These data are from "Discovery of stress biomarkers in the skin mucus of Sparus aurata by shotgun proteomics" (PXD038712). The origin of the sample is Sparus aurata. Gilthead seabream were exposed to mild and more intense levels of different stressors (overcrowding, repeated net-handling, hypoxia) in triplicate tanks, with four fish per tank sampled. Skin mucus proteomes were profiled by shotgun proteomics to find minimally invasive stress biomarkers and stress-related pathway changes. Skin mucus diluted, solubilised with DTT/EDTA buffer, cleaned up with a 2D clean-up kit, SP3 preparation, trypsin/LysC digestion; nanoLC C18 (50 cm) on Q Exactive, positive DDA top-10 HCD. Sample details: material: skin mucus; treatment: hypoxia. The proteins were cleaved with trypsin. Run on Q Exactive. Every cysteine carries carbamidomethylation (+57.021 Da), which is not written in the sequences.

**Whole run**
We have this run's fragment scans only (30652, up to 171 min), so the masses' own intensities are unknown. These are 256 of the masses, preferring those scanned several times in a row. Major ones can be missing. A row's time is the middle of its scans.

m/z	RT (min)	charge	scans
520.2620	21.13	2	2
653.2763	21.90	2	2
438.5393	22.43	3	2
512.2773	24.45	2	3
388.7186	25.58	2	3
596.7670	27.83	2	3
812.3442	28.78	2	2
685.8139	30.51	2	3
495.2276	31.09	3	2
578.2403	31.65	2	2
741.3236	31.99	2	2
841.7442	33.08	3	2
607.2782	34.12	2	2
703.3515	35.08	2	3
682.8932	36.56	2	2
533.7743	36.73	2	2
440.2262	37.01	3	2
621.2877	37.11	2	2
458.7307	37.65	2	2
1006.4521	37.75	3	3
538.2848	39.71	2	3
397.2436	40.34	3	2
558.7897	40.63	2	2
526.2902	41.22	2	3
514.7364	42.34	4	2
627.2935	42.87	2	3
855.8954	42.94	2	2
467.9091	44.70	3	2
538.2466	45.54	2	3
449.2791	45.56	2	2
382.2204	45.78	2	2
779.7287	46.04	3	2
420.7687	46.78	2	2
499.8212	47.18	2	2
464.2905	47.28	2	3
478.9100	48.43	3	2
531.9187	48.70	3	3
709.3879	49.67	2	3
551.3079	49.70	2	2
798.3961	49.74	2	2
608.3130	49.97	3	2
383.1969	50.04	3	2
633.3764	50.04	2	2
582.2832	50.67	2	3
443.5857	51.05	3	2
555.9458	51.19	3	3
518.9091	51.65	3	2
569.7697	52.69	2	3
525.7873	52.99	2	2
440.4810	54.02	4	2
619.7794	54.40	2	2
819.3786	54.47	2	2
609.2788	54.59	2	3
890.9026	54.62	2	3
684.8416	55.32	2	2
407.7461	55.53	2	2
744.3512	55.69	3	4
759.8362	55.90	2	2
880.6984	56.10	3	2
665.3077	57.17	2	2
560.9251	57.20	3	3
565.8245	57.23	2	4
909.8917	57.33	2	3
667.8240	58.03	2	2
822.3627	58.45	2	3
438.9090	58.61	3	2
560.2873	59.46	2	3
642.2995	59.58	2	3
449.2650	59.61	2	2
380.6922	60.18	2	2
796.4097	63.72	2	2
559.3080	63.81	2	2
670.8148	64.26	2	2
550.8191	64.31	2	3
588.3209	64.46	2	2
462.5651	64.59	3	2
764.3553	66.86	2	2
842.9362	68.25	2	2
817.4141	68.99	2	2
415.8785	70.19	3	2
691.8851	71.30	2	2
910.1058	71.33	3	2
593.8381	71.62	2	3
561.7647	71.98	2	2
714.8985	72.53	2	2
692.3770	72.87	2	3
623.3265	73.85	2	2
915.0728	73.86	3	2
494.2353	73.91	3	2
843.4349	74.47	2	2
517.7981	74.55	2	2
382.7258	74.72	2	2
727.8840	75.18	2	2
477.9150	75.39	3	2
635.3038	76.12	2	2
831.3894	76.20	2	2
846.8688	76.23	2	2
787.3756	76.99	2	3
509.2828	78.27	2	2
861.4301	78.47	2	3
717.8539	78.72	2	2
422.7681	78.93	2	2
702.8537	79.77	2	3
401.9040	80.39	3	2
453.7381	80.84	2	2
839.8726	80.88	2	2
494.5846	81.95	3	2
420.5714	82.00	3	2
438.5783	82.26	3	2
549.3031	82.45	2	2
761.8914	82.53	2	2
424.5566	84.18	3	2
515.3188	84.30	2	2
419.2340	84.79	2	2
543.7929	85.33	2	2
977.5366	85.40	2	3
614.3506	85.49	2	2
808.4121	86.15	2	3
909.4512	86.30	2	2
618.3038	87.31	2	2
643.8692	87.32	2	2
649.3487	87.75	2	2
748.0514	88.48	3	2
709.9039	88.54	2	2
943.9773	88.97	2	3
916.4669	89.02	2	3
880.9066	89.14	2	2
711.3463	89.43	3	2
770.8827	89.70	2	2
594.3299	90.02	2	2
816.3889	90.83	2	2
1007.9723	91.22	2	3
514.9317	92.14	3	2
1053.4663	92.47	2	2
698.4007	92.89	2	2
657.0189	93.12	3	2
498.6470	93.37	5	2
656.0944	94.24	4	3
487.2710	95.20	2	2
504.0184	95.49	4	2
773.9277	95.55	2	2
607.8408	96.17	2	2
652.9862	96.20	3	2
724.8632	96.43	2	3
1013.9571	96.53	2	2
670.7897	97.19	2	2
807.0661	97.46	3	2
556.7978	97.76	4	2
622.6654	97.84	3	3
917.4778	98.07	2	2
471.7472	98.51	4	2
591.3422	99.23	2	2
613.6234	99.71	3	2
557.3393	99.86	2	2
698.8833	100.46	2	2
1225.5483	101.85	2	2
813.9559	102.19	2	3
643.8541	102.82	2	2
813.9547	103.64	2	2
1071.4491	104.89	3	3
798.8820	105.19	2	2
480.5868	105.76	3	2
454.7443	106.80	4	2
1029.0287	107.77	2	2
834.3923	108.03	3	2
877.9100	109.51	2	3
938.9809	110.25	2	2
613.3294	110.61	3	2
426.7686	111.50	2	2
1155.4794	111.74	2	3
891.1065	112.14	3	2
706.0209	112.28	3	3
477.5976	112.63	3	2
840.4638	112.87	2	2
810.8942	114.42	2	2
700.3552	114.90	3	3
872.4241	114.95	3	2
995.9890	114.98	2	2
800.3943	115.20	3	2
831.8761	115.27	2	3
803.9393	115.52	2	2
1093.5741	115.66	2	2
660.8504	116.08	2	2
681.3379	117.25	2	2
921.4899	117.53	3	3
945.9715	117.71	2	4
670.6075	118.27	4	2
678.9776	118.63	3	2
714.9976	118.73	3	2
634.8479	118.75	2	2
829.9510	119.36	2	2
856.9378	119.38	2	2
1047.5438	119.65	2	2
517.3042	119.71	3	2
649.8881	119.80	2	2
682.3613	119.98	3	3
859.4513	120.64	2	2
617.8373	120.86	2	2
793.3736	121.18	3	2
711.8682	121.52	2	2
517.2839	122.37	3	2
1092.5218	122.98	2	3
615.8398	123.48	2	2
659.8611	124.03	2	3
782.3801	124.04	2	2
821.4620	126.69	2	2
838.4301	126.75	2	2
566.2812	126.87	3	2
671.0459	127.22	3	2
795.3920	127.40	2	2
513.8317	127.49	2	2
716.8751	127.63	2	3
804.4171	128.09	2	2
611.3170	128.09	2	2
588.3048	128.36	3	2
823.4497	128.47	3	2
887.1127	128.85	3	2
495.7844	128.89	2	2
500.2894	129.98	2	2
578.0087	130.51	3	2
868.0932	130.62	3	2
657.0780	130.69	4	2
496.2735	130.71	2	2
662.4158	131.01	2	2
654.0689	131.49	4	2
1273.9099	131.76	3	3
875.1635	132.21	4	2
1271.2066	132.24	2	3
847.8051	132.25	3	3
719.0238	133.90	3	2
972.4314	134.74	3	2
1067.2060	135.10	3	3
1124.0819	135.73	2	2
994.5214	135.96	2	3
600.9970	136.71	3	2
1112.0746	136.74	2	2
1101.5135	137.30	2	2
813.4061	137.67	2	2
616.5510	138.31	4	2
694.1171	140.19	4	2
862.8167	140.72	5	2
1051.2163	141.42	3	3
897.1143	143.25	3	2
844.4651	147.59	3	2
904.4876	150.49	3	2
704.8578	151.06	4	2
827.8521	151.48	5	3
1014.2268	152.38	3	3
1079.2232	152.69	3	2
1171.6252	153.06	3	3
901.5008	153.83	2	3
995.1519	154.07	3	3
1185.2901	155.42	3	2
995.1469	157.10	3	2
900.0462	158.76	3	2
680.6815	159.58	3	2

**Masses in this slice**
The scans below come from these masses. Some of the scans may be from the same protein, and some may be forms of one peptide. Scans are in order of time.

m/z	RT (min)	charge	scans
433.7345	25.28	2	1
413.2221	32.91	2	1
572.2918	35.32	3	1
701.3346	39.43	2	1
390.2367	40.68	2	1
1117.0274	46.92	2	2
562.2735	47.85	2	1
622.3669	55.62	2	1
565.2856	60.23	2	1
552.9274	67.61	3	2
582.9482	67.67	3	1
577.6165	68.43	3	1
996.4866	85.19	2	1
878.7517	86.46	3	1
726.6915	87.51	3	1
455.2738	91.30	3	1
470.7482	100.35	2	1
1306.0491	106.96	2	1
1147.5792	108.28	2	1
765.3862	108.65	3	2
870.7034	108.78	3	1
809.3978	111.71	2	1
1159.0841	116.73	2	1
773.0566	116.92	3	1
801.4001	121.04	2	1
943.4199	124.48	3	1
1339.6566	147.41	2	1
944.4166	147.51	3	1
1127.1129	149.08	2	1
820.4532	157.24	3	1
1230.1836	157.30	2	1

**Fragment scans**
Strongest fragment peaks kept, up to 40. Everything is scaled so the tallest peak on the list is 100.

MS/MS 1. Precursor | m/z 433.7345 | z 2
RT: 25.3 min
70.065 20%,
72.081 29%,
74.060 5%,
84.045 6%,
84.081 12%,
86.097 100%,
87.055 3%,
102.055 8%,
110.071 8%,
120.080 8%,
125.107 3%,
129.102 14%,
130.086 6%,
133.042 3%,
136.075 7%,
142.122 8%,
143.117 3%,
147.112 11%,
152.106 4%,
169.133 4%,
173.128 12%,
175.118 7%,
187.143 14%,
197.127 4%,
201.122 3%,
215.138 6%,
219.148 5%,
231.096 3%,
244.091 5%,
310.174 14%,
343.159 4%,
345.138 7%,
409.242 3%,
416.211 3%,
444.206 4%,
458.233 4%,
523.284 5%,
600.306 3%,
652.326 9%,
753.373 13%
Peptide call: LTENVYK
Probability correct: 80%
Also possible: ITENVYK 15%
The sequence fits with Ile and with Leu.
From: BAR/IMD domain-containing adapter protein 2 (BAIAP2, A0A671Z0D5)
Explained peaks under the best match: 147.112 y1+, 310.174 y2+, 409.242 y3+, 523.284 y4+, 652.326 y5+, 753.373 y6+, 215.138 b2+, 129.102 y1-H2O+, 130.086 y1-NH3+, 197.127 b2-H2O+, 187.143 a2+, 231.096 int(TE), 244.091 int(EN), 343.159 int(ENV), 345.138 int(TEN), 444.206 int(TENV), 72.081 immonium V, 74.060 immonium T, 84.045 immonium E-H2O, 84.081 immonium K-NH3, 86.097 immonium L/I, 87.055 immonium N, 102.055 immonium E, 136.075 immonium Y

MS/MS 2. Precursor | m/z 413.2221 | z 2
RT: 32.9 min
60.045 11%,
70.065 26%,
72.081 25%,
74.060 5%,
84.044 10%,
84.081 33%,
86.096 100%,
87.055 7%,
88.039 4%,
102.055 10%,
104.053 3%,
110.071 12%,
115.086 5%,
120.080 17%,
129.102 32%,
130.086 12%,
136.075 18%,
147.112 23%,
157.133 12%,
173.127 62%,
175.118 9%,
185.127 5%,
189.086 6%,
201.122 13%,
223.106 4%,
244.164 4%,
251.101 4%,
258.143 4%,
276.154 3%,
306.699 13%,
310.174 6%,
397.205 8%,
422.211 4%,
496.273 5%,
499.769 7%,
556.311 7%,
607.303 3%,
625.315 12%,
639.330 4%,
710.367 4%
Peptide call: SLEVSYK
Probability correct: 99%
From: Kinectin 1 (KTN1, A0A671USY5)
Explained peaks: 147.112 y1+, 310.174 y2+, 397.205 y3+, 496.273 y4+, 625.315 y5+, 201.122 b2+, 129.102 y1-H2O+, 130.086 y1-NH3+, 607.303 y5-H2O+, 60.045 a1+, 173.127 a2+, 223.106 int(SY-CO), 251.101 int(SY), 72.081 immonium V, 84.044 immonium E-H2O, 84.081 immonium K-NH3, 86.096 immonium L/I, 102.055 immonium E, 136.075 immonium Y

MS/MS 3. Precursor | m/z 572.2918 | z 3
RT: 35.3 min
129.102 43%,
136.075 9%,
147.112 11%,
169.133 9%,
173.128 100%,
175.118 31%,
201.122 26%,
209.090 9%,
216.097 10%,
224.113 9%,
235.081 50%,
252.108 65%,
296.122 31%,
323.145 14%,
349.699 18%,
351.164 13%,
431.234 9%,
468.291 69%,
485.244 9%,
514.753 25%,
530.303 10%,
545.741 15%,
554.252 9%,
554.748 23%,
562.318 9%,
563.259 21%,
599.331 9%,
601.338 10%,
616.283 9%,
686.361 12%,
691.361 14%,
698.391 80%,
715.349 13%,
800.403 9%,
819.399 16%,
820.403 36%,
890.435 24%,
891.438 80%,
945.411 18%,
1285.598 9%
Peptide call: TVTKPVCENSMPPVR
Probability correct: 99%
From: Mucin-2-like (A0A671WQB2)
Explained peaks: 175.118 y1+, 468.291 y4+, 599.331 y5+, 686.361 y6+, 800.403 y7+, 1285.598 y11+, 201.122 b2+, 173.128 a2+

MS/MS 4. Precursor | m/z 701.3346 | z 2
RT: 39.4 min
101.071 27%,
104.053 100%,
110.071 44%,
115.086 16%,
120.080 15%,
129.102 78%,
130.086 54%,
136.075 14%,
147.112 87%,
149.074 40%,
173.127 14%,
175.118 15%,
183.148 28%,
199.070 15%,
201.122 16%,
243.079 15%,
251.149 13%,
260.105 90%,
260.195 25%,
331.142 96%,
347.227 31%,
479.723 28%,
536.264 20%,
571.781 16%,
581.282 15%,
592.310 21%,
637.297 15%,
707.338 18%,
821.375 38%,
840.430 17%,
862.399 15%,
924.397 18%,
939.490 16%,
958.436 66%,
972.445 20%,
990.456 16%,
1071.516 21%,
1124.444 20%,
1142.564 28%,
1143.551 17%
Peptide call: MQALHNDNMSLK
Probability correct: 99%
From: Kinectin 1 (KTN1, A0A671USY5)
Explained peaks: 147.112 y1+, 260.195 y2+, 347.227 y3+, 592.310 y5+, 707.338 y6+, 821.375 y7+, 958.436 y8+, 479.723 y8++, 1071.516 y9+, 536.264 y9++, 1142.564 y10+, 571.781 y10++, 260.105 b2+, 331.142 b3+, 581.282 b5+, 924.397 b8+, 129.102 y1-H2O+, 130.086 y1-NH3+, 243.079 b2-NH3+, 1124.444 b10-H2O+, 173.127 int(SL-CO), 201.122 int(SL), 251.149 int(LH), 101.071 immonium Q, 104.053 immonium M, 110.071 immonium H

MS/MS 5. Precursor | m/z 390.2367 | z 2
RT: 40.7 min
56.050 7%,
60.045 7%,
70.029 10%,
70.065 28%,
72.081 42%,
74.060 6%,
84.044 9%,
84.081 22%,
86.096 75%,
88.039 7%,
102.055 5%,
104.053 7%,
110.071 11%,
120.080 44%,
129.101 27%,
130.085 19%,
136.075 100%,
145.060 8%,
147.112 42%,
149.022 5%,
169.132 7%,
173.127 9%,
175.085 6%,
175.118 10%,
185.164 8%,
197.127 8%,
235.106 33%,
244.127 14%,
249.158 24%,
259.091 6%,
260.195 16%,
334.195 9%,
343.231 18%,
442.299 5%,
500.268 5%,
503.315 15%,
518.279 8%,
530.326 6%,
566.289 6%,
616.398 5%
Peptide call: YLTAALK
Probability correct: 95%
From: BAR/IMD domain-containing adapter protein 2 (BAIAP2, A0A671Z0D5)
Explained peaks: 147.112 y1+, 260.195 y2+, 503.315 y5+, 616.398 y6+, 129.101 y1-H2O+, 130.085 y1-NH3+, 249.158 a2+, 244.127 int(TAA), 74.060 immonium T, 84.081 immonium K-NH3, 86.096 immonium L/I, 136.075 immonium Y

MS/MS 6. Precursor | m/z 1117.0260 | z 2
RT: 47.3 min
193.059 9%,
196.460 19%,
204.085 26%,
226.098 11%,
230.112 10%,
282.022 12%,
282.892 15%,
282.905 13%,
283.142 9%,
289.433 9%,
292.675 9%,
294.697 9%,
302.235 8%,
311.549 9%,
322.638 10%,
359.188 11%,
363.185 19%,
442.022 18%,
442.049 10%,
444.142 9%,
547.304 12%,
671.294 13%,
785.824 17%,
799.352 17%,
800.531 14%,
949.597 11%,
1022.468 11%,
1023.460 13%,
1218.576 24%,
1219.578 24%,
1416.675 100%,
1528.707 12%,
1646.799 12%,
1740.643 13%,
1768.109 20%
Peptide call: AAAESSATQPTPVSGDSEALSEK
Probability correct: 60%
From: Kinectin 1 (KTN1, A0A671USY5), if the peptide is right
Explained peaks: 363.185 y3+, 547.304 y5+, 1218.576 y12+, 1416.675 y14+, 671.294 b8-H2O+, 799.352 b9-H2O+, 1219.578 y12+ 13C

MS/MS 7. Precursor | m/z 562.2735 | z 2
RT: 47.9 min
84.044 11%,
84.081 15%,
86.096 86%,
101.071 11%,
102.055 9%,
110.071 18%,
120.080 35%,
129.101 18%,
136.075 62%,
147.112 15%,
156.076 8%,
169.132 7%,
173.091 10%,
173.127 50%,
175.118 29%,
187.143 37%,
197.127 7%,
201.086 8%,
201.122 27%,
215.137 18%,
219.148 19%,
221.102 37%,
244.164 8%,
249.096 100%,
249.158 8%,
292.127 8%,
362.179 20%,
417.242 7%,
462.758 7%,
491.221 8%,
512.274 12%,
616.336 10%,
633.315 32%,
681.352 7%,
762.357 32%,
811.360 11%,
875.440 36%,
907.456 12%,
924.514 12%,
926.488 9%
Peptide call: [-17.0265]-QHLESELER
Probability correct: 99%
From: Kinectin 1 (KTN1, A0A671USY5)
Explained peaks: 175.118 y1+, 417.242 y3+, 633.315 y5+, 762.357 y6+, 875.440 y7+, 249.096 b2+, 362.179 b3+, 491.221 b4+, 84.044 a1+, 221.102 a2+, 86.096 immonium L/I, 101.071 immonium Q, 102.055 immonium E, 110.071 immonium H

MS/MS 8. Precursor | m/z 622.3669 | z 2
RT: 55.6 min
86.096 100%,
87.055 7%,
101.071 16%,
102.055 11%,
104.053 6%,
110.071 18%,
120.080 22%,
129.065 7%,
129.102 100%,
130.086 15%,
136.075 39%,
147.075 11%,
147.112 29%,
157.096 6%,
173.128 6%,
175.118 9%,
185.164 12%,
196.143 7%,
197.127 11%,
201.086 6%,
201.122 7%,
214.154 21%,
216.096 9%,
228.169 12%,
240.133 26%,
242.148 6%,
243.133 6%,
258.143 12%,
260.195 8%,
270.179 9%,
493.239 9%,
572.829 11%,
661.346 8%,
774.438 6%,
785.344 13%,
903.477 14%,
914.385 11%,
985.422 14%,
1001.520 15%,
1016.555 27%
Peptide call: VKLELSQGELK
Probability correct: 99%
From: Kinectin 1 (KTN1, A0A671USY5)
Explained peaks: 147.112 y1+, 260.195 y2+, 661.346 y6+, 774.438 y7+, 903.477 y8+, 1016.555 y9+, 572.829 y10++, 228.169 b2+, 129.102 y1-H2O+, 130.086 y1-NH3+, 86.096 immonium L/I, 101.071 immonium Q, 102.055 immonium E

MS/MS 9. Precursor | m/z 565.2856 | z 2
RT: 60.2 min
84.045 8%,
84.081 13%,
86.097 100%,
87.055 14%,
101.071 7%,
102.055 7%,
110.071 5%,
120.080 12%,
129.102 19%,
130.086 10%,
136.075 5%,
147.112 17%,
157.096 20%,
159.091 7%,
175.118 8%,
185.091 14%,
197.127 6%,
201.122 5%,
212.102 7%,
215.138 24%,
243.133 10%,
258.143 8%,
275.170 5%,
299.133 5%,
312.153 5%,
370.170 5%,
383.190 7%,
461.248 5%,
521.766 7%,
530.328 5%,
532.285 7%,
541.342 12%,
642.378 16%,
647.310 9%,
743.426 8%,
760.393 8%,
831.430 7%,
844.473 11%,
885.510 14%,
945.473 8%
Peptide call: SPNALDAWQK
Probability correct: 99%
From: Kinectin 1 (KTN1, A0A671USY5)
Explained peaks: 147.112 y1+, 275.170 y2+, 461.248 y3+, 532.285 y4+, 647.310 y5+, 760.393 y6+, 831.430 y7+, 945.473 y8+, 521.766 y9++, 185.091 b2+, 299.133 b3+, 370.170 b4+, 129.102 y1-H2O+, 130.086 y1-NH3+, 258.143 y2-NH3+, 157.096 a2+, 212.102 int(PN), 84.045 immonium Q-NH3, 84.081 immonium K-NH3, 86.097 immonium L/I, 87.055 immonium N, 101.071 immonium Q, 159.091 immonium W

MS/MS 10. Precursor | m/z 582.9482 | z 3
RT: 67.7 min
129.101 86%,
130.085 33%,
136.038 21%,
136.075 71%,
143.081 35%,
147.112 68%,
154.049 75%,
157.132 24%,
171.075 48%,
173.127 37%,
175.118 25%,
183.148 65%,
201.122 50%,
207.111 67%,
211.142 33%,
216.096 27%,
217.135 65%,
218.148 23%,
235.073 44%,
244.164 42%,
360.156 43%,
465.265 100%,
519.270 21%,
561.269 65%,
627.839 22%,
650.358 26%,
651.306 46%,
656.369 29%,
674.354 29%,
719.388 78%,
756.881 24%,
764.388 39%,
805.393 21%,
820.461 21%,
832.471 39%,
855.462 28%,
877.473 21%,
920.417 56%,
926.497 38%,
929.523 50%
Peptide call: SM[+15.9949]EESLQAAQHSITAK
Probability correct: 90%
From: Kinectin 1 (KTN1, A0A671USY5)
Explained peaks: 147.112 y1+, 218.148 y2+, 656.369 y6+, 855.462 y8+, 926.497 y9+, 627.839 y12++, 756.881 y14++, 235.073 b2+, 129.101 y1-H2O+, 130.085 y1-NH3+, 201.122 y2-NH3+, 519.270 y10-NH3++, 171.075 b2-CH4SO+

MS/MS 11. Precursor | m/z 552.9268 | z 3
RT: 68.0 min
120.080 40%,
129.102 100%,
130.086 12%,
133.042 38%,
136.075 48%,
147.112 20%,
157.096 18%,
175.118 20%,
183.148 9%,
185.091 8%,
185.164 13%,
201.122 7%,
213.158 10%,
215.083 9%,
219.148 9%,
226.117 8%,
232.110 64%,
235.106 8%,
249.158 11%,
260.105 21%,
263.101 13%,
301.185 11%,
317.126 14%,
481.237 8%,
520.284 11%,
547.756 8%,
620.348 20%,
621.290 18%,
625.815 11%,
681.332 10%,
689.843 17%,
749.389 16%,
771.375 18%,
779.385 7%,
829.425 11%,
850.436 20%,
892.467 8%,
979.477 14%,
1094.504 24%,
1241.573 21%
Peptide call: GVCVFDETEYRPGK
Probability correct: 99%
From: Mucin-2-like (A0A671WQB2)
Explained peaks: 147.112 y1+, 301.185 y3+, 620.348 y5+, 749.389 y6+, 850.436 y7+, 979.477 y8+, 1094.504 y9+, 547.756 y9++, 1241.573 y10+, 621.290 y10++, 157.096 b2+, 317.126 b3+, 130.086 y1-NH3+, 481.237 y8-H2O++, 129.102 a2+, 232.110 int(VC-CO), 235.106 int(FD-CO), 260.105 int(VC), 263.101 int(FD), 120.080 immonium F, 133.042 immonium C(cam), 136.075 immonium Y

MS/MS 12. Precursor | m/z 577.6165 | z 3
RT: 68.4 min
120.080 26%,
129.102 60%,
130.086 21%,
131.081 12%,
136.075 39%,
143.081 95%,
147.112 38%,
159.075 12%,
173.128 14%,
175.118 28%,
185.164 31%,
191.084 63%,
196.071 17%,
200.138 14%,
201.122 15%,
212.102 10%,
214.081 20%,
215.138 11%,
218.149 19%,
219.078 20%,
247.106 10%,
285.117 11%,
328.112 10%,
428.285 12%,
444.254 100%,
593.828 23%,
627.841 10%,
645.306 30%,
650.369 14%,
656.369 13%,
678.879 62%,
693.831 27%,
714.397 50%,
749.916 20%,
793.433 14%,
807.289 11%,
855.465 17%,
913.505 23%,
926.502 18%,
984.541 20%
Against scan 10, this peptide measures about 16.00 Da lighter. The peaks in common include scan 10's y1+, y2+, y6+, y8+, y9+ and y12++. Shifted by that mass: that scan's b2+ to 219.078.
Peptide call: SMEESLQAAQHSITAK
Probability correct: 90%
From: Kinectin 1 (KTN1, A0A671USY5)
Explained peaks: 147.112 y1+, 218.149 y2+, 656.369 y6+, 855.465 y8+, 926.502 y9+, 627.841 y12++, 219.078 b2+, 129.102 y1-H2O+, 130.086 y1-NH3+, 200.138 y2-H2O+, 201.122 y2-NH3+, 191.084 a2+

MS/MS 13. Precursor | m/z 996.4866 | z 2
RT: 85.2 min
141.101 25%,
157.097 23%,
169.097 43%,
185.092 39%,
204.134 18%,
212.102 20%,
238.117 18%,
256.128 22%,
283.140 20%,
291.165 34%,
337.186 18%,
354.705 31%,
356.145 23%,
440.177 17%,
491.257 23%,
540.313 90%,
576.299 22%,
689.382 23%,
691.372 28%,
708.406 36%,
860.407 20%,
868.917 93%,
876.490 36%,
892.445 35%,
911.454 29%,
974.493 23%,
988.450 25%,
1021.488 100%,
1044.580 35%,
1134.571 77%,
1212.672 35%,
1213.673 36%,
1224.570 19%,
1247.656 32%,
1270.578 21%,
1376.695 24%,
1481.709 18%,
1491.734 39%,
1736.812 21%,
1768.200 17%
Peptide call: VTDNADELIENSSLTSQR
Probability correct: 90%
From: Kinectin 1 (KTN1, A0A671USY5)
Explained peaks: 491.257 y4+, 691.372 y6+, 892.445 y8+, 1021.488 y9+, 1134.571 y10+, 1247.656 y11+, 1376.695 y12+, 1491.734 y13+

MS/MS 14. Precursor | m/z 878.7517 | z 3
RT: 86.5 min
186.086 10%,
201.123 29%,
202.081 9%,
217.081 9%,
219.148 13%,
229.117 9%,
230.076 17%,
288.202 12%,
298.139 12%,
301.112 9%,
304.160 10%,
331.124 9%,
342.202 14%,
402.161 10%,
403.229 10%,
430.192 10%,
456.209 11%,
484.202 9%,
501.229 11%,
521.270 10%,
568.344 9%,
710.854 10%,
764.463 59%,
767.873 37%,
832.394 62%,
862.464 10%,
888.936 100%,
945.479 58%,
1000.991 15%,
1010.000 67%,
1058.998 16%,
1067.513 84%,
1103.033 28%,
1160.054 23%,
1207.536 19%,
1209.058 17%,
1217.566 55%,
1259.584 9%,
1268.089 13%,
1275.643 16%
Peptide call: VTDNADELIENSSLTSQREEIDR
Probability correct: 99%
From: Kinectin 1 (KTN1, A0A671USY5)
Explained peaks: 403.229 y3+, 945.479 y7+, 710.854 y12++, 767.873 y13++, 832.394 y14++, 888.936 y15++, 1010.000 y17++, 1067.513 y18++, 1103.033 y19++, 1160.054 y20++, 1217.566 y21++, 1268.089 y22++, 201.123 b2+, 430.192 b4+, 501.229 b5+, 1000.991 y17-H2O++, 1058.998 y18-NH3++, 1209.058 y21-NH3++, 1259.584 y22-NH3++, 298.139 b3-H2O+, 484.202 b5-NH3+, 186.086 int(NA), 202.081 int(NS), 217.081 int(TD), 229.117 int(ID), 230.076 int(DN), 301.112 int(DNA), 331.124 int(TDN), 402.161 int(TDNA)

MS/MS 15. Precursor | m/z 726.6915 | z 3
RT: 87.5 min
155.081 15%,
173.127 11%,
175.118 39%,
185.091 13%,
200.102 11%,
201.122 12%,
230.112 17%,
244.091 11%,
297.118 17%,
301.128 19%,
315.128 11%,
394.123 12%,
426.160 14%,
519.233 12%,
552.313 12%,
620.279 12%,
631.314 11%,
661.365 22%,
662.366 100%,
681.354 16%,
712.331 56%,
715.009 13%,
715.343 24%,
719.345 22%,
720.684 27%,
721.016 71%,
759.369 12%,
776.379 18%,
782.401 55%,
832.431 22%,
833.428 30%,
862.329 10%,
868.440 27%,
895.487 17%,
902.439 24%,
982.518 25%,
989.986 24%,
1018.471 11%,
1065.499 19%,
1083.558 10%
Peptide call: QANEALKPLETFCDETRR
Probability correct: 90%
From: Leucine--tRNA ligase, cytoplasmic (LARS1, A0A671UWT6)
Explained peaks: 175.118 y1+, 712.331 y11++, 776.379 y12++, 868.440 y14++, 989.986 y16++, 200.102 b2+, 297.118 b3-NH3+, 426.160 b4-NH3+, 720.684 precursor-H2O+++, 721.016 precursor-NH3+++, 315.128 int(ANE)
Looks chimeric with: YHSSQSGDETTSLTEYLTR/3 at m/z 725.67, with 301.128 b2+, 552.313 y4+, 681.354 y5+, 782.401 y6+, 862.329 b8+, 895.487 y7+, 982.518 y8+, 1083.558 y9+

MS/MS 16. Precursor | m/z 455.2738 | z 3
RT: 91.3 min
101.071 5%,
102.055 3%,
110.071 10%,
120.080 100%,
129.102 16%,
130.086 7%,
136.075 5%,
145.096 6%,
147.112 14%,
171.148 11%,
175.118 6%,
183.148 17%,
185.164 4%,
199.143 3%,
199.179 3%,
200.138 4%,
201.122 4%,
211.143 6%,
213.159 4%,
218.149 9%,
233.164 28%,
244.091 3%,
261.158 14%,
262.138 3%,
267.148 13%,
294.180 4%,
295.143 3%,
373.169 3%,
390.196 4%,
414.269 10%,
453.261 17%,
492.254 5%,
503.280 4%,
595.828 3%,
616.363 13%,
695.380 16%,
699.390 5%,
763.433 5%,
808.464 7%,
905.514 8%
Peptide call: FLVVPLGSHPVAK
Probability correct: 99%
From: Phosphofurin acidic cluster sorting protein 1 (PACS1, A0A671UT71)
Explained peaks: 147.112 y1+, 218.149 y2+, 414.269 y4+, 695.380 y7+, 808.464 y8+, 905.514 y9+, 453.261 y9++, 261.158 b2+, 129.102 y1-H2O+, 130.086 y1-NH3+, 200.138 y2-H2O+, 201.122 y2-NH3+, 233.164 a2+, 171.148 int(VV-CO), 183.148 int(PL-CO), 185.164 int(LV-CO), 199.143 int(VV), 211.143 int(PL), 213.159 int(LV), 492.254 int(PLGSH), 110.071 immonium H, 120.080 immonium F

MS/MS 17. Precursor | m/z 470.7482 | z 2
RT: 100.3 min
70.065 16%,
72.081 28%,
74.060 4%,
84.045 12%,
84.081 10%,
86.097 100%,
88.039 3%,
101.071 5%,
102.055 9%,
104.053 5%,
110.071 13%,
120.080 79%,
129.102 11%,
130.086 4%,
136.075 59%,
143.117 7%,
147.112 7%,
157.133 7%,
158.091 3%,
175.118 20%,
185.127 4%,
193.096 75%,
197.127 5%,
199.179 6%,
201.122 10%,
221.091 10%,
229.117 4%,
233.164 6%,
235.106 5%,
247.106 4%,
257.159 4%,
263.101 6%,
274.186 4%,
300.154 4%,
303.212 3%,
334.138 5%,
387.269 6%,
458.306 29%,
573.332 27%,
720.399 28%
Peptide call: GYFDALVR
Probability correct: 99%
From: BAR/IMD domain-containing adapter protein 2 (BAIAP2, A0A671Z0D5)
Explained peaks: 175.118 y1+, 274.186 y2+, 387.269 y3+, 458.306 y4+, 573.332 y5+, 720.399 y6+, 221.091 b2+, 158.091 y1-NH3+, 257.159 y2-NH3+, 193.096 a2+, 157.133 int(AL-CO), 185.127 int(AL), 235.106 int(FD-CO), 263.101 int(FD), 300.154 int(DAL), 334.138 int(FDA), 72.081 immonium V, 86.097 immonium L/I, 88.039 immonium D, 120.080 immonium F, 136.075 immonium Y

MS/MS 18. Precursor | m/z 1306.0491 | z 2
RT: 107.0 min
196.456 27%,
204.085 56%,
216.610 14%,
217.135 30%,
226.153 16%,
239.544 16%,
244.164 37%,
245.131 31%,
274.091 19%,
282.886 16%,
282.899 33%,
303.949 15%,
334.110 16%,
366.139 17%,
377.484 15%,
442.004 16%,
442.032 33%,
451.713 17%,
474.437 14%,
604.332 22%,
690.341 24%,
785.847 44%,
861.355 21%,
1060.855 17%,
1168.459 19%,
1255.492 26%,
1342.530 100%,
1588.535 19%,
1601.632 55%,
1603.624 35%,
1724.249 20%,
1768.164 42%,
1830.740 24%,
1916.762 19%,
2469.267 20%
Peptide call: MLFTSNSDICVSSCCTGPYGEPK as its M+1 isotope
Probability correct: 50%
Also possible: MLFTSN[+0.9840]SDICVSSCCTGPYGEPK 35%
The 1 Da shift has two readings: isotope or deamidation.
From: Mucin-2-like (A0A671WQB2)
Explained peaks under the best match: 244.164 y2+, 690.341 y6+, 1168.459 y10+, 1255.492 y11+, 1342.530 y12+, 1601.632 y14+, 1916.762 y17+, 245.131 b2+, 226.153 y2-H2O+, 217.135 a2+

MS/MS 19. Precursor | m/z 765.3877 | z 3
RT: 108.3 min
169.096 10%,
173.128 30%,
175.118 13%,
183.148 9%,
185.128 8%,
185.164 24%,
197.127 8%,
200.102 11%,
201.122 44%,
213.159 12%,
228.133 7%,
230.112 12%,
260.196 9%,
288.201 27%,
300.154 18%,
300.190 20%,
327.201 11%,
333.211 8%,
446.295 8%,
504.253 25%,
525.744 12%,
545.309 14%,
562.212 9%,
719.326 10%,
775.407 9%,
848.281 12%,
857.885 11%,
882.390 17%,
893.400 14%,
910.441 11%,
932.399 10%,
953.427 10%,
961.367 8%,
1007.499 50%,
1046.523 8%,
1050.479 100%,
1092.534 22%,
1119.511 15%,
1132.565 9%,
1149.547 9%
Peptide call: SLVYINNNQVVPAYSNDDLR
Probability correct: 99%
From: Mucin-2-like (A0A671WQB2)
Explained peaks: 175.118 y1+, 288.201 y2+, 719.326 y6+, 882.390 y7+, 953.427 y8+, 1050.479 y9+, 525.744 y9++, 1149.547 y10+, 201.122 b2+, 300.190 b3+, 1046.523 b9+, 173.128 a2+, 169.096 int(PA), 185.164 int(LV-CO), 197.127 int(VP), 213.159 int(LV), 228.133 int(IN), 327.201 int(QVV)

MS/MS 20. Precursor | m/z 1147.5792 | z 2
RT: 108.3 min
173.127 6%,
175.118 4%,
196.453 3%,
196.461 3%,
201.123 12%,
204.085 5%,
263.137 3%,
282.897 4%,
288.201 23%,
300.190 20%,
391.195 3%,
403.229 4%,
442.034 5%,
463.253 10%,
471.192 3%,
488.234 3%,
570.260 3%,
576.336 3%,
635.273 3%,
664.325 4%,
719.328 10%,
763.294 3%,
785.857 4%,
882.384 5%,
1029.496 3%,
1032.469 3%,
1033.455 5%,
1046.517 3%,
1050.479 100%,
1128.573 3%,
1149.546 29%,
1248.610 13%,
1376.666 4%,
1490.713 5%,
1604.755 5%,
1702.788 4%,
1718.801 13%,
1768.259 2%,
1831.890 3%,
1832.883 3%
Same neutral mass as scan 19, in a different charge state and at about the same time. The peaks in common include that scan's b3+, b9+, y1+, y2+, y6+, y7+, y9+ and y10+.
Peptide call: SLVYINNNQVVPAYSNDDLR
Probability correct: 99%
From: Mucin-2-like (A0A671WQB2)
Explained peaks: 175.118 y1+, 288.201 y2+, 403.229 y3+, 719.328 y6+, 882.384 y7+, 1050.479 y9+, 1149.546 y10+, 1248.610 y11+, 1376.666 y12+, 1490.713 y13+, 1604.755 y14+, 1718.801 y15+, 1831.890 y16+, 201.123 b2+, 300.190 b3+, 463.253 b4+, 576.336 b5+, 1046.517 b9+, 1032.469 y9-H2O+, 1033.455 y9-NH3+, 1029.496 b9-NH3+, 173.127 a2+, 263.137 int(VY), 391.195 int(YIN), 471.192 int(NNNQ), 1832.883 y16+ 13C

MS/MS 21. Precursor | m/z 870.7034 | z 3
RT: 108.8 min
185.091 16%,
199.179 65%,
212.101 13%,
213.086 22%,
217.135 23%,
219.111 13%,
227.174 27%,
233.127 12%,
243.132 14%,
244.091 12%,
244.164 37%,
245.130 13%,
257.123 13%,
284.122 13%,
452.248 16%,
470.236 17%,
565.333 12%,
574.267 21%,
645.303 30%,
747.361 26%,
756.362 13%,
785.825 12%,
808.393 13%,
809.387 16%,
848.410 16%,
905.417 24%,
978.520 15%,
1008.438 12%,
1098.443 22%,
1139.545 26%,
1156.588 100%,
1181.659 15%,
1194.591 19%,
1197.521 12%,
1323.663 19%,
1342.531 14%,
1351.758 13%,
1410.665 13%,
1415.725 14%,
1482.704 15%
Peptide call: MLFTSNSDICVSSCCTGPYGEPK
Probability correct: 90%
From: Mucin-2-like (A0A671WQB2)
Explained peaks: 244.164 y2+, 747.361 y7+, 848.410 y8+, 1008.438 y9+, 1342.531 y12+, 245.130 b2+, 217.135 a2+

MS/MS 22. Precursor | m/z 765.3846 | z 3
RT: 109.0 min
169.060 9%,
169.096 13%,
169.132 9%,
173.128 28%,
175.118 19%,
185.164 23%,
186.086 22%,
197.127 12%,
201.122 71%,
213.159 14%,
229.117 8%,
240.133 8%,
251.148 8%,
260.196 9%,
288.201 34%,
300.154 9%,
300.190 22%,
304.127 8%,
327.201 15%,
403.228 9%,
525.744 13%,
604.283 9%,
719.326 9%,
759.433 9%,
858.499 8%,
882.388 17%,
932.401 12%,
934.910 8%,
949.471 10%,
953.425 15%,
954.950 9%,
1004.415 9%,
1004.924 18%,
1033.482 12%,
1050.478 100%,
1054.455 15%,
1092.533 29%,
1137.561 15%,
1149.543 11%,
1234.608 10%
Same precursor as scan 19. The peaks in common include scan 19's y1+, y2+, y6+, y7+, y8+, y9+, y9++ and y10+.
Peptide call: SLVYINNNQVVPAYSNDDLR
Probability correct: 99%
From: Mucin-2-like (A0A671WQB2)
Explained peaks: 175.118 y1+, 288.201 y2+, 403.228 y3+, 719.326 y6+, 882.388 y7+, 953.425 y8+, 1050.478 y9+, 525.744 y9++, 1149.543 y10+, 201.122 b2+, 300.190 b3+, 173.128 a2+, 169.096 int(PA), 169.132 int(VP-CO), 185.164 int(LV-CO), 197.127 int(VP), 213.159 int(LV), 229.117 int(DL), 327.201 int(QVV)

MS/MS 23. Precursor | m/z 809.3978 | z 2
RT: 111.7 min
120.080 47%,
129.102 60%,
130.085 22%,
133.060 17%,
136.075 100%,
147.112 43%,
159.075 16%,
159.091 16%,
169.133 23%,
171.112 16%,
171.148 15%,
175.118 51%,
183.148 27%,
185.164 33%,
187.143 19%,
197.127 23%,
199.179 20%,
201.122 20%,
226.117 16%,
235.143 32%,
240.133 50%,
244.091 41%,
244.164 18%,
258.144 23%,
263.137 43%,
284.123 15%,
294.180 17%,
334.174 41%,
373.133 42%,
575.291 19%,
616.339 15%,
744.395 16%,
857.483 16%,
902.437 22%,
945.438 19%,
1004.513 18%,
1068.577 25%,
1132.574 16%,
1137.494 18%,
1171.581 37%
Peptide call: DQEIQM[+15.9949]LQAELGAR
Probability correct: 99%
From: Kinectin 1 (KTN1, A0A671USY5)
Explained peaks: 175.118 y1+, 616.339 y6+, 744.395 y7+, 857.483 y8+, 1004.513 y9+, 1132.574 y10+, 244.091 b2+, 373.133 b3+, 1068.577 y10-CH4SO+

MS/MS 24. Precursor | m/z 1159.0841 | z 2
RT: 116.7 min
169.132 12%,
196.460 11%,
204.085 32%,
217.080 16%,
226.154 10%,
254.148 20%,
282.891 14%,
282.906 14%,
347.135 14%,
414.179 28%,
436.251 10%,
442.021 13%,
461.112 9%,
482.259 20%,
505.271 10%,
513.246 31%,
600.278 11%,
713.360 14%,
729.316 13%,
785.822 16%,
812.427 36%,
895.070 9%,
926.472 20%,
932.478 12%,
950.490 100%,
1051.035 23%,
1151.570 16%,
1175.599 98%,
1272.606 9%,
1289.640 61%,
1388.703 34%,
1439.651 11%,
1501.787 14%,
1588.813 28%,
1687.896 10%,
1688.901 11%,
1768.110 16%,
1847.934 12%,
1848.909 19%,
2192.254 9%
Peptide call: SEPGVCVSLVNPQPSNGLFSTK
Probability correct: 90%
From: Leucine--tRNA ligase, cytoplasmic (LARS1, A0A671UWT6)
Explained peaks: 482.259 y4+, 950.490 y9+, 1175.599 y11+, 1289.640 y12+, 1388.703 y13+, 1501.787 y14+, 1588.813 y15+, 1687.896 y16+, 1847.934 y17+, 1051.035 y20++, 217.080 b2+, 729.316 b7+, 932.478 y9-H2O+, 1272.606 y12-NH3+, 254.148 int(PGV), 347.135 int(CVS), 414.179 int(PGVC), 513.246 int(PGVCV), 600.278 int(PGVCVS), 1688.901 y16+ 13C

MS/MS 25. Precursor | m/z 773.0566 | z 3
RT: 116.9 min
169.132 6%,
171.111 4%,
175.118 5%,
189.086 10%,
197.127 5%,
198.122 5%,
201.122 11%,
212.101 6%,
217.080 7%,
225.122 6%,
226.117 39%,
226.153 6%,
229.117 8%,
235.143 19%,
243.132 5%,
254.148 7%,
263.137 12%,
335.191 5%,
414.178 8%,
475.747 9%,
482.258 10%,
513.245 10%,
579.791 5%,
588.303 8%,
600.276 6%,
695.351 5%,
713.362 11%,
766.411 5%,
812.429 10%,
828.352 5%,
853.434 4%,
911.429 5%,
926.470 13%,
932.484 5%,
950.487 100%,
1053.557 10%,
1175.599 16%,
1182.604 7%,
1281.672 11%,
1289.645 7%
Same neutral mass as scan 24, at another charge and at about the same time. Shared peaks include that scan's b2+, y4+, y9+, y11+ and y12+.
Peptide call: SEPGVCVSLVNPQPSNGLFSTK
Probability correct: 90%
From: Leucine--tRNA ligase, cytoplasmic (LARS1, A0A671UWT6)
Explained peaks: 335.191 y3+, 482.258 y4+, 766.411 y7+, 853.434 y8+, 950.487 y9+, 475.747 y9++, 1175.599 y11+, 588.303 y11++, 1289.645 y12+, 217.080 b2+, 932.484 y9-H2O+, 579.791 y11-NH3++, 911.429 b9-H2O+, 189.086 a2+, 171.111 int(GL), 198.122 int(PQ-CO), 201.122 int(SL), 212.101 int(NP), 226.117 int(PQ), 254.148 int(PGV), 414.178 int(PGVC), 513.245 int(PGVCV), 600.276 int(PGVCVS)

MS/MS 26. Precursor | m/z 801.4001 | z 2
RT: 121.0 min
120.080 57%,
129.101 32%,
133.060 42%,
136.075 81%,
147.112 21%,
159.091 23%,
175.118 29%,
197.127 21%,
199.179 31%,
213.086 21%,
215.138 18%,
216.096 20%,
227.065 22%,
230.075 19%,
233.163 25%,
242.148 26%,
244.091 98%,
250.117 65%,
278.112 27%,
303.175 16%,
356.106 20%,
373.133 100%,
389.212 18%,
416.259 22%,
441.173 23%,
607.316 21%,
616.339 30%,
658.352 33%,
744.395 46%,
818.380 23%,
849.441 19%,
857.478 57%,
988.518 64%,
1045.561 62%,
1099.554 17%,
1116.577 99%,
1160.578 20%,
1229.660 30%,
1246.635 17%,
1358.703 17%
Relative to scan 23, the neutral mass is about 16.00 Da lighter. Shared peaks include that scan's b2+, b3+, y1+, y6+, y7+ and y8+. Moved by the same mass: that scan's y9+ to 988.518, y10+ to 1116.577.
Peptide call: DQEIQMLQAELGAR
Probability correct: 99%
From: Kinectin 1 (KTN1, A0A671USY5)
Explained peaks: 175.118 y1+, 303.175 y3+, 416.259 y4+, 616.339 y6+, 744.395 y7+, 857.478 y8+, 988.518 y9+, 1116.577 y10+, 1229.660 y11+, 1358.703 y12+, 244.091 b2+, 373.133 b3+, 1099.554 y10-NH3+, 227.065 b2-NH3+, 356.106 b3-NH3+, 216.096 a2+, 242.148 int(IQ)
Looks chimeric with: LLQSNPVLEAFGNAK/2 at m/z 800.94, with 147.112 y1+, 389.212 y4+, 607.316 y6+, 849.441 y8+, 1045.561 y10+, 1246.635 y12+

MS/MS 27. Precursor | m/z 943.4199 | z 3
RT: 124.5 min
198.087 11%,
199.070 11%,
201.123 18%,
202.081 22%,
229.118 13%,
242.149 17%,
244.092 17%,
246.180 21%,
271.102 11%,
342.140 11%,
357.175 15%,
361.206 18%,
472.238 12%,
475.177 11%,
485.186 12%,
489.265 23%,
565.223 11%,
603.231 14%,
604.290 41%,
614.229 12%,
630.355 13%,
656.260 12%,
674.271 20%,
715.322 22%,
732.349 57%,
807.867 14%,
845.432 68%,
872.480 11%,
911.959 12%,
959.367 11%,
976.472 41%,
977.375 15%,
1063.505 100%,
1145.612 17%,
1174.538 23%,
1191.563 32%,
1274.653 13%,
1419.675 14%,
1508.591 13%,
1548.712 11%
Peptide call: SNSADQASSESTVEDLQSM[+15.9949]IQDQDVK
Probability correct: 90%
From: Kinectin 1 (KTN1, A0A671USY5)
Explained peaks: 246.180 y2+, 361.206 y3+, 489.265 y4+, 604.290 y5+, 732.349 y6+, 845.432 y7+, 202.081 b2+, 475.177 b5+, 603.231 b6+, 674.271 b7+, 977.375 b10+, 1508.591 b15+, 472.238 y4-NH3+, 715.322 y6-NH3+, 271.102 b3-H2O+, 342.140 b4-H2O+, 656.260 b7-H2O+, 959.367 b10-H2O+, 201.123 int(TV), 229.118 int(VE), 242.149 int(LQ), 244.092 int(DQ), 357.175 int(DLQ)

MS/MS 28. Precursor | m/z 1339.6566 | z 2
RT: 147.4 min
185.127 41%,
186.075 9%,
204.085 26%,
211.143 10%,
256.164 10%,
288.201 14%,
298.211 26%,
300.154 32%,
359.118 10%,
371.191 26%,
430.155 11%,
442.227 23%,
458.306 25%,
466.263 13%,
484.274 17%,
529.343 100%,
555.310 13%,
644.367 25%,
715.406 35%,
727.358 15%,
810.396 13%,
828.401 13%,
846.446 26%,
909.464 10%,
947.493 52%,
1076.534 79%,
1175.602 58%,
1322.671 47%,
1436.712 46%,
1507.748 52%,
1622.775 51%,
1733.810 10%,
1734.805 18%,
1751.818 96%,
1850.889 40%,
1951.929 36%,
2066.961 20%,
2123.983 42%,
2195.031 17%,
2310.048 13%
Peptide call: LALADAGDTVEDANFVETMADAGILR
Probability correct: 99%
From: Leucine--tRNA ligase, cytoplasmic (LARS1, A0A671UWT6)
Explained peaks: 288.201 y2+, 458.306 y4+, 529.343 y5+, 644.367 y6+, 715.406 y7+, 846.446 y8+, 947.493 y9+, 1076.534 y10+, 1175.602 y11+, 1322.671 y12+, 1436.712 y13+, 1507.748 y14+, 1622.775 y15+, 1751.818 y16+, 1850.889 y17+, 1951.929 y18+, 2066.961 y19+, 2123.983 y20+, 2195.031 y21+, 2310.048 y22+, 185.127 b2+, 298.211 b3+, 484.274 b5+, 555.310 b6+, 727.358 b8+, 828.401 b9+, 1733.810 y16-H2O+, 1734.805 y16-NH3+, 466.263 b5-H2O+, 810.396 b9-H2O+, 909.464 b10-H2O+, 256.164 int(ALA), 300.154 int(LAD), 359.118 int(DAGD), 371.191 int(ALAD), 430.155 int(EDAN)

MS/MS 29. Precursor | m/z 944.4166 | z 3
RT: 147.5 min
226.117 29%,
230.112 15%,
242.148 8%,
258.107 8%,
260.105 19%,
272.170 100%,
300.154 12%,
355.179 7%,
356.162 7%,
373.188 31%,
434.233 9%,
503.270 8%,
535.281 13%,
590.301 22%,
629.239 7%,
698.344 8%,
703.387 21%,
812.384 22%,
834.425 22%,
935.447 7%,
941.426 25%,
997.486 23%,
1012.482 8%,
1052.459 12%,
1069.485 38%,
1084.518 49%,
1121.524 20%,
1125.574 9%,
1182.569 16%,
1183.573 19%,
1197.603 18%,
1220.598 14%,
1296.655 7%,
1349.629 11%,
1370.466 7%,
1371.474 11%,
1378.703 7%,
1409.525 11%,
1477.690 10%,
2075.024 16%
Peptide call: TQTDFNDLEDDDPQISYMISAWAR
Probability correct: 90%
From: Karyopherin (importin) beta 3 (IPO5, A0A671UIE3)
Explained peaks: 503.270 y4+, 590.301 y5+, 703.387 y6+, 834.425 y7+, 997.486 y8+, 1084.518 y9+, 1197.603 y10+, 230.112 b2+, 1409.525 b12+

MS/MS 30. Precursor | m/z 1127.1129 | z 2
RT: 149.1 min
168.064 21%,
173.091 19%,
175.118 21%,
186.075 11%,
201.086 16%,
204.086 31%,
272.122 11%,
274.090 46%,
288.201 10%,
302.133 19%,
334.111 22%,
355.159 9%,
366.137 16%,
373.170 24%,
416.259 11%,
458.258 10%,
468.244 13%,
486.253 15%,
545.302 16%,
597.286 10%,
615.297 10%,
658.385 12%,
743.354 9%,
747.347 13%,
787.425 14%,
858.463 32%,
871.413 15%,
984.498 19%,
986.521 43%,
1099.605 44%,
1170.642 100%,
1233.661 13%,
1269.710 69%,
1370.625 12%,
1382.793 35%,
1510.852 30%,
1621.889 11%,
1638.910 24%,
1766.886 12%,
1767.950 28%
Peptide call: TAEALEQQLVALQAEIEQLR
Probability correct: 99%
From: Kinectin 1 (KTN1, A0A671USY5)
Explained peaks: 175.118 y1+, 288.201 y2+, 416.259 y3+, 545.302 y4+, 658.385 y5+, 787.425 y6+, 858.463 y7+, 986.521 y8+, 1099.605 y9+, 1170.642 y10+, 1269.710 y11+, 1382.793 y12+, 1510.852 y13+, 1638.910 y14+, 1767.950 y15+, 173.091 b2+, 302.133 b3+, 373.170 b4+, 486.253 b5+, 615.297 b6+, 743.354 b7+, 871.413 b8+, 984.498 b9+, 1621.889 y14-NH3+, 355.159 b4-H2O+, 468.244 b5-H2O+, 597.286 b6-H2O+, 458.258 a5+, 201.086 int(AE), 272.122 int(AEA)

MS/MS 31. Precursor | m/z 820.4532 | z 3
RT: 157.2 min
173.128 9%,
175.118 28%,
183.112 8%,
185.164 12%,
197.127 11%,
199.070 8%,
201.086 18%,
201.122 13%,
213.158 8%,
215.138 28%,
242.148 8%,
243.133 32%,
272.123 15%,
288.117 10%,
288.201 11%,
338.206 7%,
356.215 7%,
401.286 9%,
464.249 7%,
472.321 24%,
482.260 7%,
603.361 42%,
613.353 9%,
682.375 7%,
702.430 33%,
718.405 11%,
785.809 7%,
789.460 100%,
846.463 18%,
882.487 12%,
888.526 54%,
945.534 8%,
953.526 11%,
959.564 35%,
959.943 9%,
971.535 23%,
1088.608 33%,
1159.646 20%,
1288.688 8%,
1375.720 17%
Peptide call: ELLSGLSSLALSEAEAVSVMALLR
Probability correct: 99%
From: Kinectin 1 (KTN1, A0A671USY5)
Explained peaks: 175.118 y1+, 288.201 y2+, 401.286 y3+, 472.321 y4+, 603.361 y5+, 702.430 y6+, 789.460 y7+, 888.526 y8+, 959.564 y9+, 1088.608 y10+, 1159.646 y11+, 1288.688 y12+, 1375.720 y13+, 243.133 b2+, 356.215 b3+, 613.353 b6+, 971.535 b10+, 338.206 b3-H2O+, 482.260 b5-H2O+, 682.375 b7-H2O+, 882.487 b9-H2O+, 953.526 b10-H2O+, 215.138 a2+, 173.128 int(LS-CO), 183.112 int(LS-H2O), 201.086 int(EA), 201.122 int(LS), 272.123 int(AEA), 288.117 int(SEA)

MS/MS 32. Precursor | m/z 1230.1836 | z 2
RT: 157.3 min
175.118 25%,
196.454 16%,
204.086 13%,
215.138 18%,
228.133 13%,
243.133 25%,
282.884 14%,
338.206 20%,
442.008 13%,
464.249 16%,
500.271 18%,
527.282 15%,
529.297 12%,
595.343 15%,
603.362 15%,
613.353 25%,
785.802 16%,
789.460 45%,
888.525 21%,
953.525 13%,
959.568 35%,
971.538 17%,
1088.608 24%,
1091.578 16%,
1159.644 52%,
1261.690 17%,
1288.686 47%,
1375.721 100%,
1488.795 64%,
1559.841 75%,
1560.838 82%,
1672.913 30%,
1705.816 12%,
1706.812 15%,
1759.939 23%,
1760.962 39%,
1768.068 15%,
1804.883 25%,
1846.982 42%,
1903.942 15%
Same neutral mass as scan 31, at another charge and at about the same time. Shared peaks include scan 31's y5+, y7+, y8+, y9+, y10+, y11+, y12+ and y13+.
Peptide call: ELLSGLSSLALSEAEAVSVMALLR
Probability correct: 90%
From: Kinectin 1 (KTN1, A0A671USY5)
Explained peaks: 175.118 y1+, 603.362 y5+, 789.460 y7+, 888.525 y8+, 959.568 y9+, 1088.608 y10+, 1159.644 y11+, 1288.686 y12+, 1375.721 y13+, 1488.795 y14+, 1559.841 y15+, 1672.913 y16+, 1759.939 y17+, 1846.982 y18+, 243.133 b2+, 500.271 b5+, 613.353 b6+, 971.538 b10+, 338.206 b3-H2O+, 595.343 b6-H2O+, 953.525 b10-H2O+, 215.138 a2+, 1560.838 y15+ 13C

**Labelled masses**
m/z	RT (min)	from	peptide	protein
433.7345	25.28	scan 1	LTENVYK (I or L uncertain)	BAIAP2
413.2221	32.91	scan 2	SLEVSYK	KTN1
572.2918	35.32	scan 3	TVTKPVCENSMPPVR	Mucin-2-like (A0A671WQB2)
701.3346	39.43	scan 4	MQALHNDNMSLK	KTN1
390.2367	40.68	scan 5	YLTAALK	BAIAP2
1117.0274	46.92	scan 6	AAAESSATQPTPVSGDSEALSEK (uncertain)	KTN1, if the peptide is right
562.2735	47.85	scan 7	[-17.0265]-QHLESELER	KTN1
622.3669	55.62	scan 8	VKLELSQGELK	KTN1
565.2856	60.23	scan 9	SPNALDAWQK	KTN1
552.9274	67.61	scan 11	GVCVFDETEYRPGK	Mucin-2-like (A0A671WQB2)
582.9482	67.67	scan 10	SM[+15.9949]EESLQAAQHSITAK	KTN1
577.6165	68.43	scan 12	SMEESLQAAQHSITAK	KTN1
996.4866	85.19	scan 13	VTDNADELIENSSLTSQR	KTN1
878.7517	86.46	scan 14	VTDNADELIENSSLTSQREEIDR	KTN1
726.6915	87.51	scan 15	QANEALKPLETFCDETRR	LARS1
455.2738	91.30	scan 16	FLVVPLGSHPVAK	PACS1
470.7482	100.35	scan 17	GYFDALVR	BAIAP2
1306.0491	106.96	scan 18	MLFTSNSDICVSSCCTGPYGEPK as its M+1 isotope (uncertain)	Mucin-2-like (A0A671WQB2)
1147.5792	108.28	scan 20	SLVYINNNQVVPAYSNDDLR	Mucin-2-like (A0A671WQB2)
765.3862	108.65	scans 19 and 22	SLVYINNNQVVPAYSNDDLR	Mucin-2-like (A0A671WQB2)
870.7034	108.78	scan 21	MLFTSNSDICVSSCCTGPYGEPK	Mucin-2-like (A0A671WQB2)
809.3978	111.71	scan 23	DQEIQM[+15.9949]LQAELGAR	KTN1
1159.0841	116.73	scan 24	SEPGVCVSLVNPQPSNGLFSTK	LARS1
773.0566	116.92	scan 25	SEPGVCVSLVNPQPSNGLFSTK	LARS1
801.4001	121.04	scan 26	DQEIQMLQAELGAR	KTN1
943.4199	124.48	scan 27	SNSADQASSESTVEDLQSM[+15.9949]IQDQDVK	KTN1
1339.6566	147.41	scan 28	LALADAGDTVEDANFVETMADAGILR	LARS1
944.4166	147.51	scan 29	TQTDFNDLEDDDPQISYMISAWAR	IPO5
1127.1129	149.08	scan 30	TAEALEQQLVALQAEIEQLR	KTN1
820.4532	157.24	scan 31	ELLSGLSSLALSEAEAVSVMALLR	KTN1
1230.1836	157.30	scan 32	ELLSGLSSLALSEAEAVSVMALLR	KTN1

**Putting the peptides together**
- Scans 1, 5 and 17: 3 peptides of BAR/IMD domain-containing adapter protein 2 (BAIAP2, A0A671Z0D5). These scans cover residues 18-24, 57-64 and 121-127 of its 555 residues.
- Scans 2, 4, 7, 8, 9, 10, 12, 13, 14, 23, 26, 27, 30, 31 and 32: 12 peptides of Kinectin 1 (KTN1, A0A671USY5). These scans cover residues 330-353, 356-365, 518-524, 690-701, 775-800, 803-818, 821-840, 866-879, 1046-1056, 1086-1094 and 1179-1201 of its 1242 residues. Scan 6 may belong here too.
- Scans 3, 11, 18, 19, 20, 21 and 22: 4 peptides of Mucin-2-like (A0A671WQB2). These scans cover residues 2190-2204, 2299-2318, 2540-2562 and 2654-2667 of its 2935 residues.
- Scans 15, 24, 25 and 28: 3 peptides of Leucine--tRNA ligase, cytoplasmic (LARS1, A0A671UWT6). These scans cover residues 552-569, 751-776 and 1073-1094 of its 1186 residues.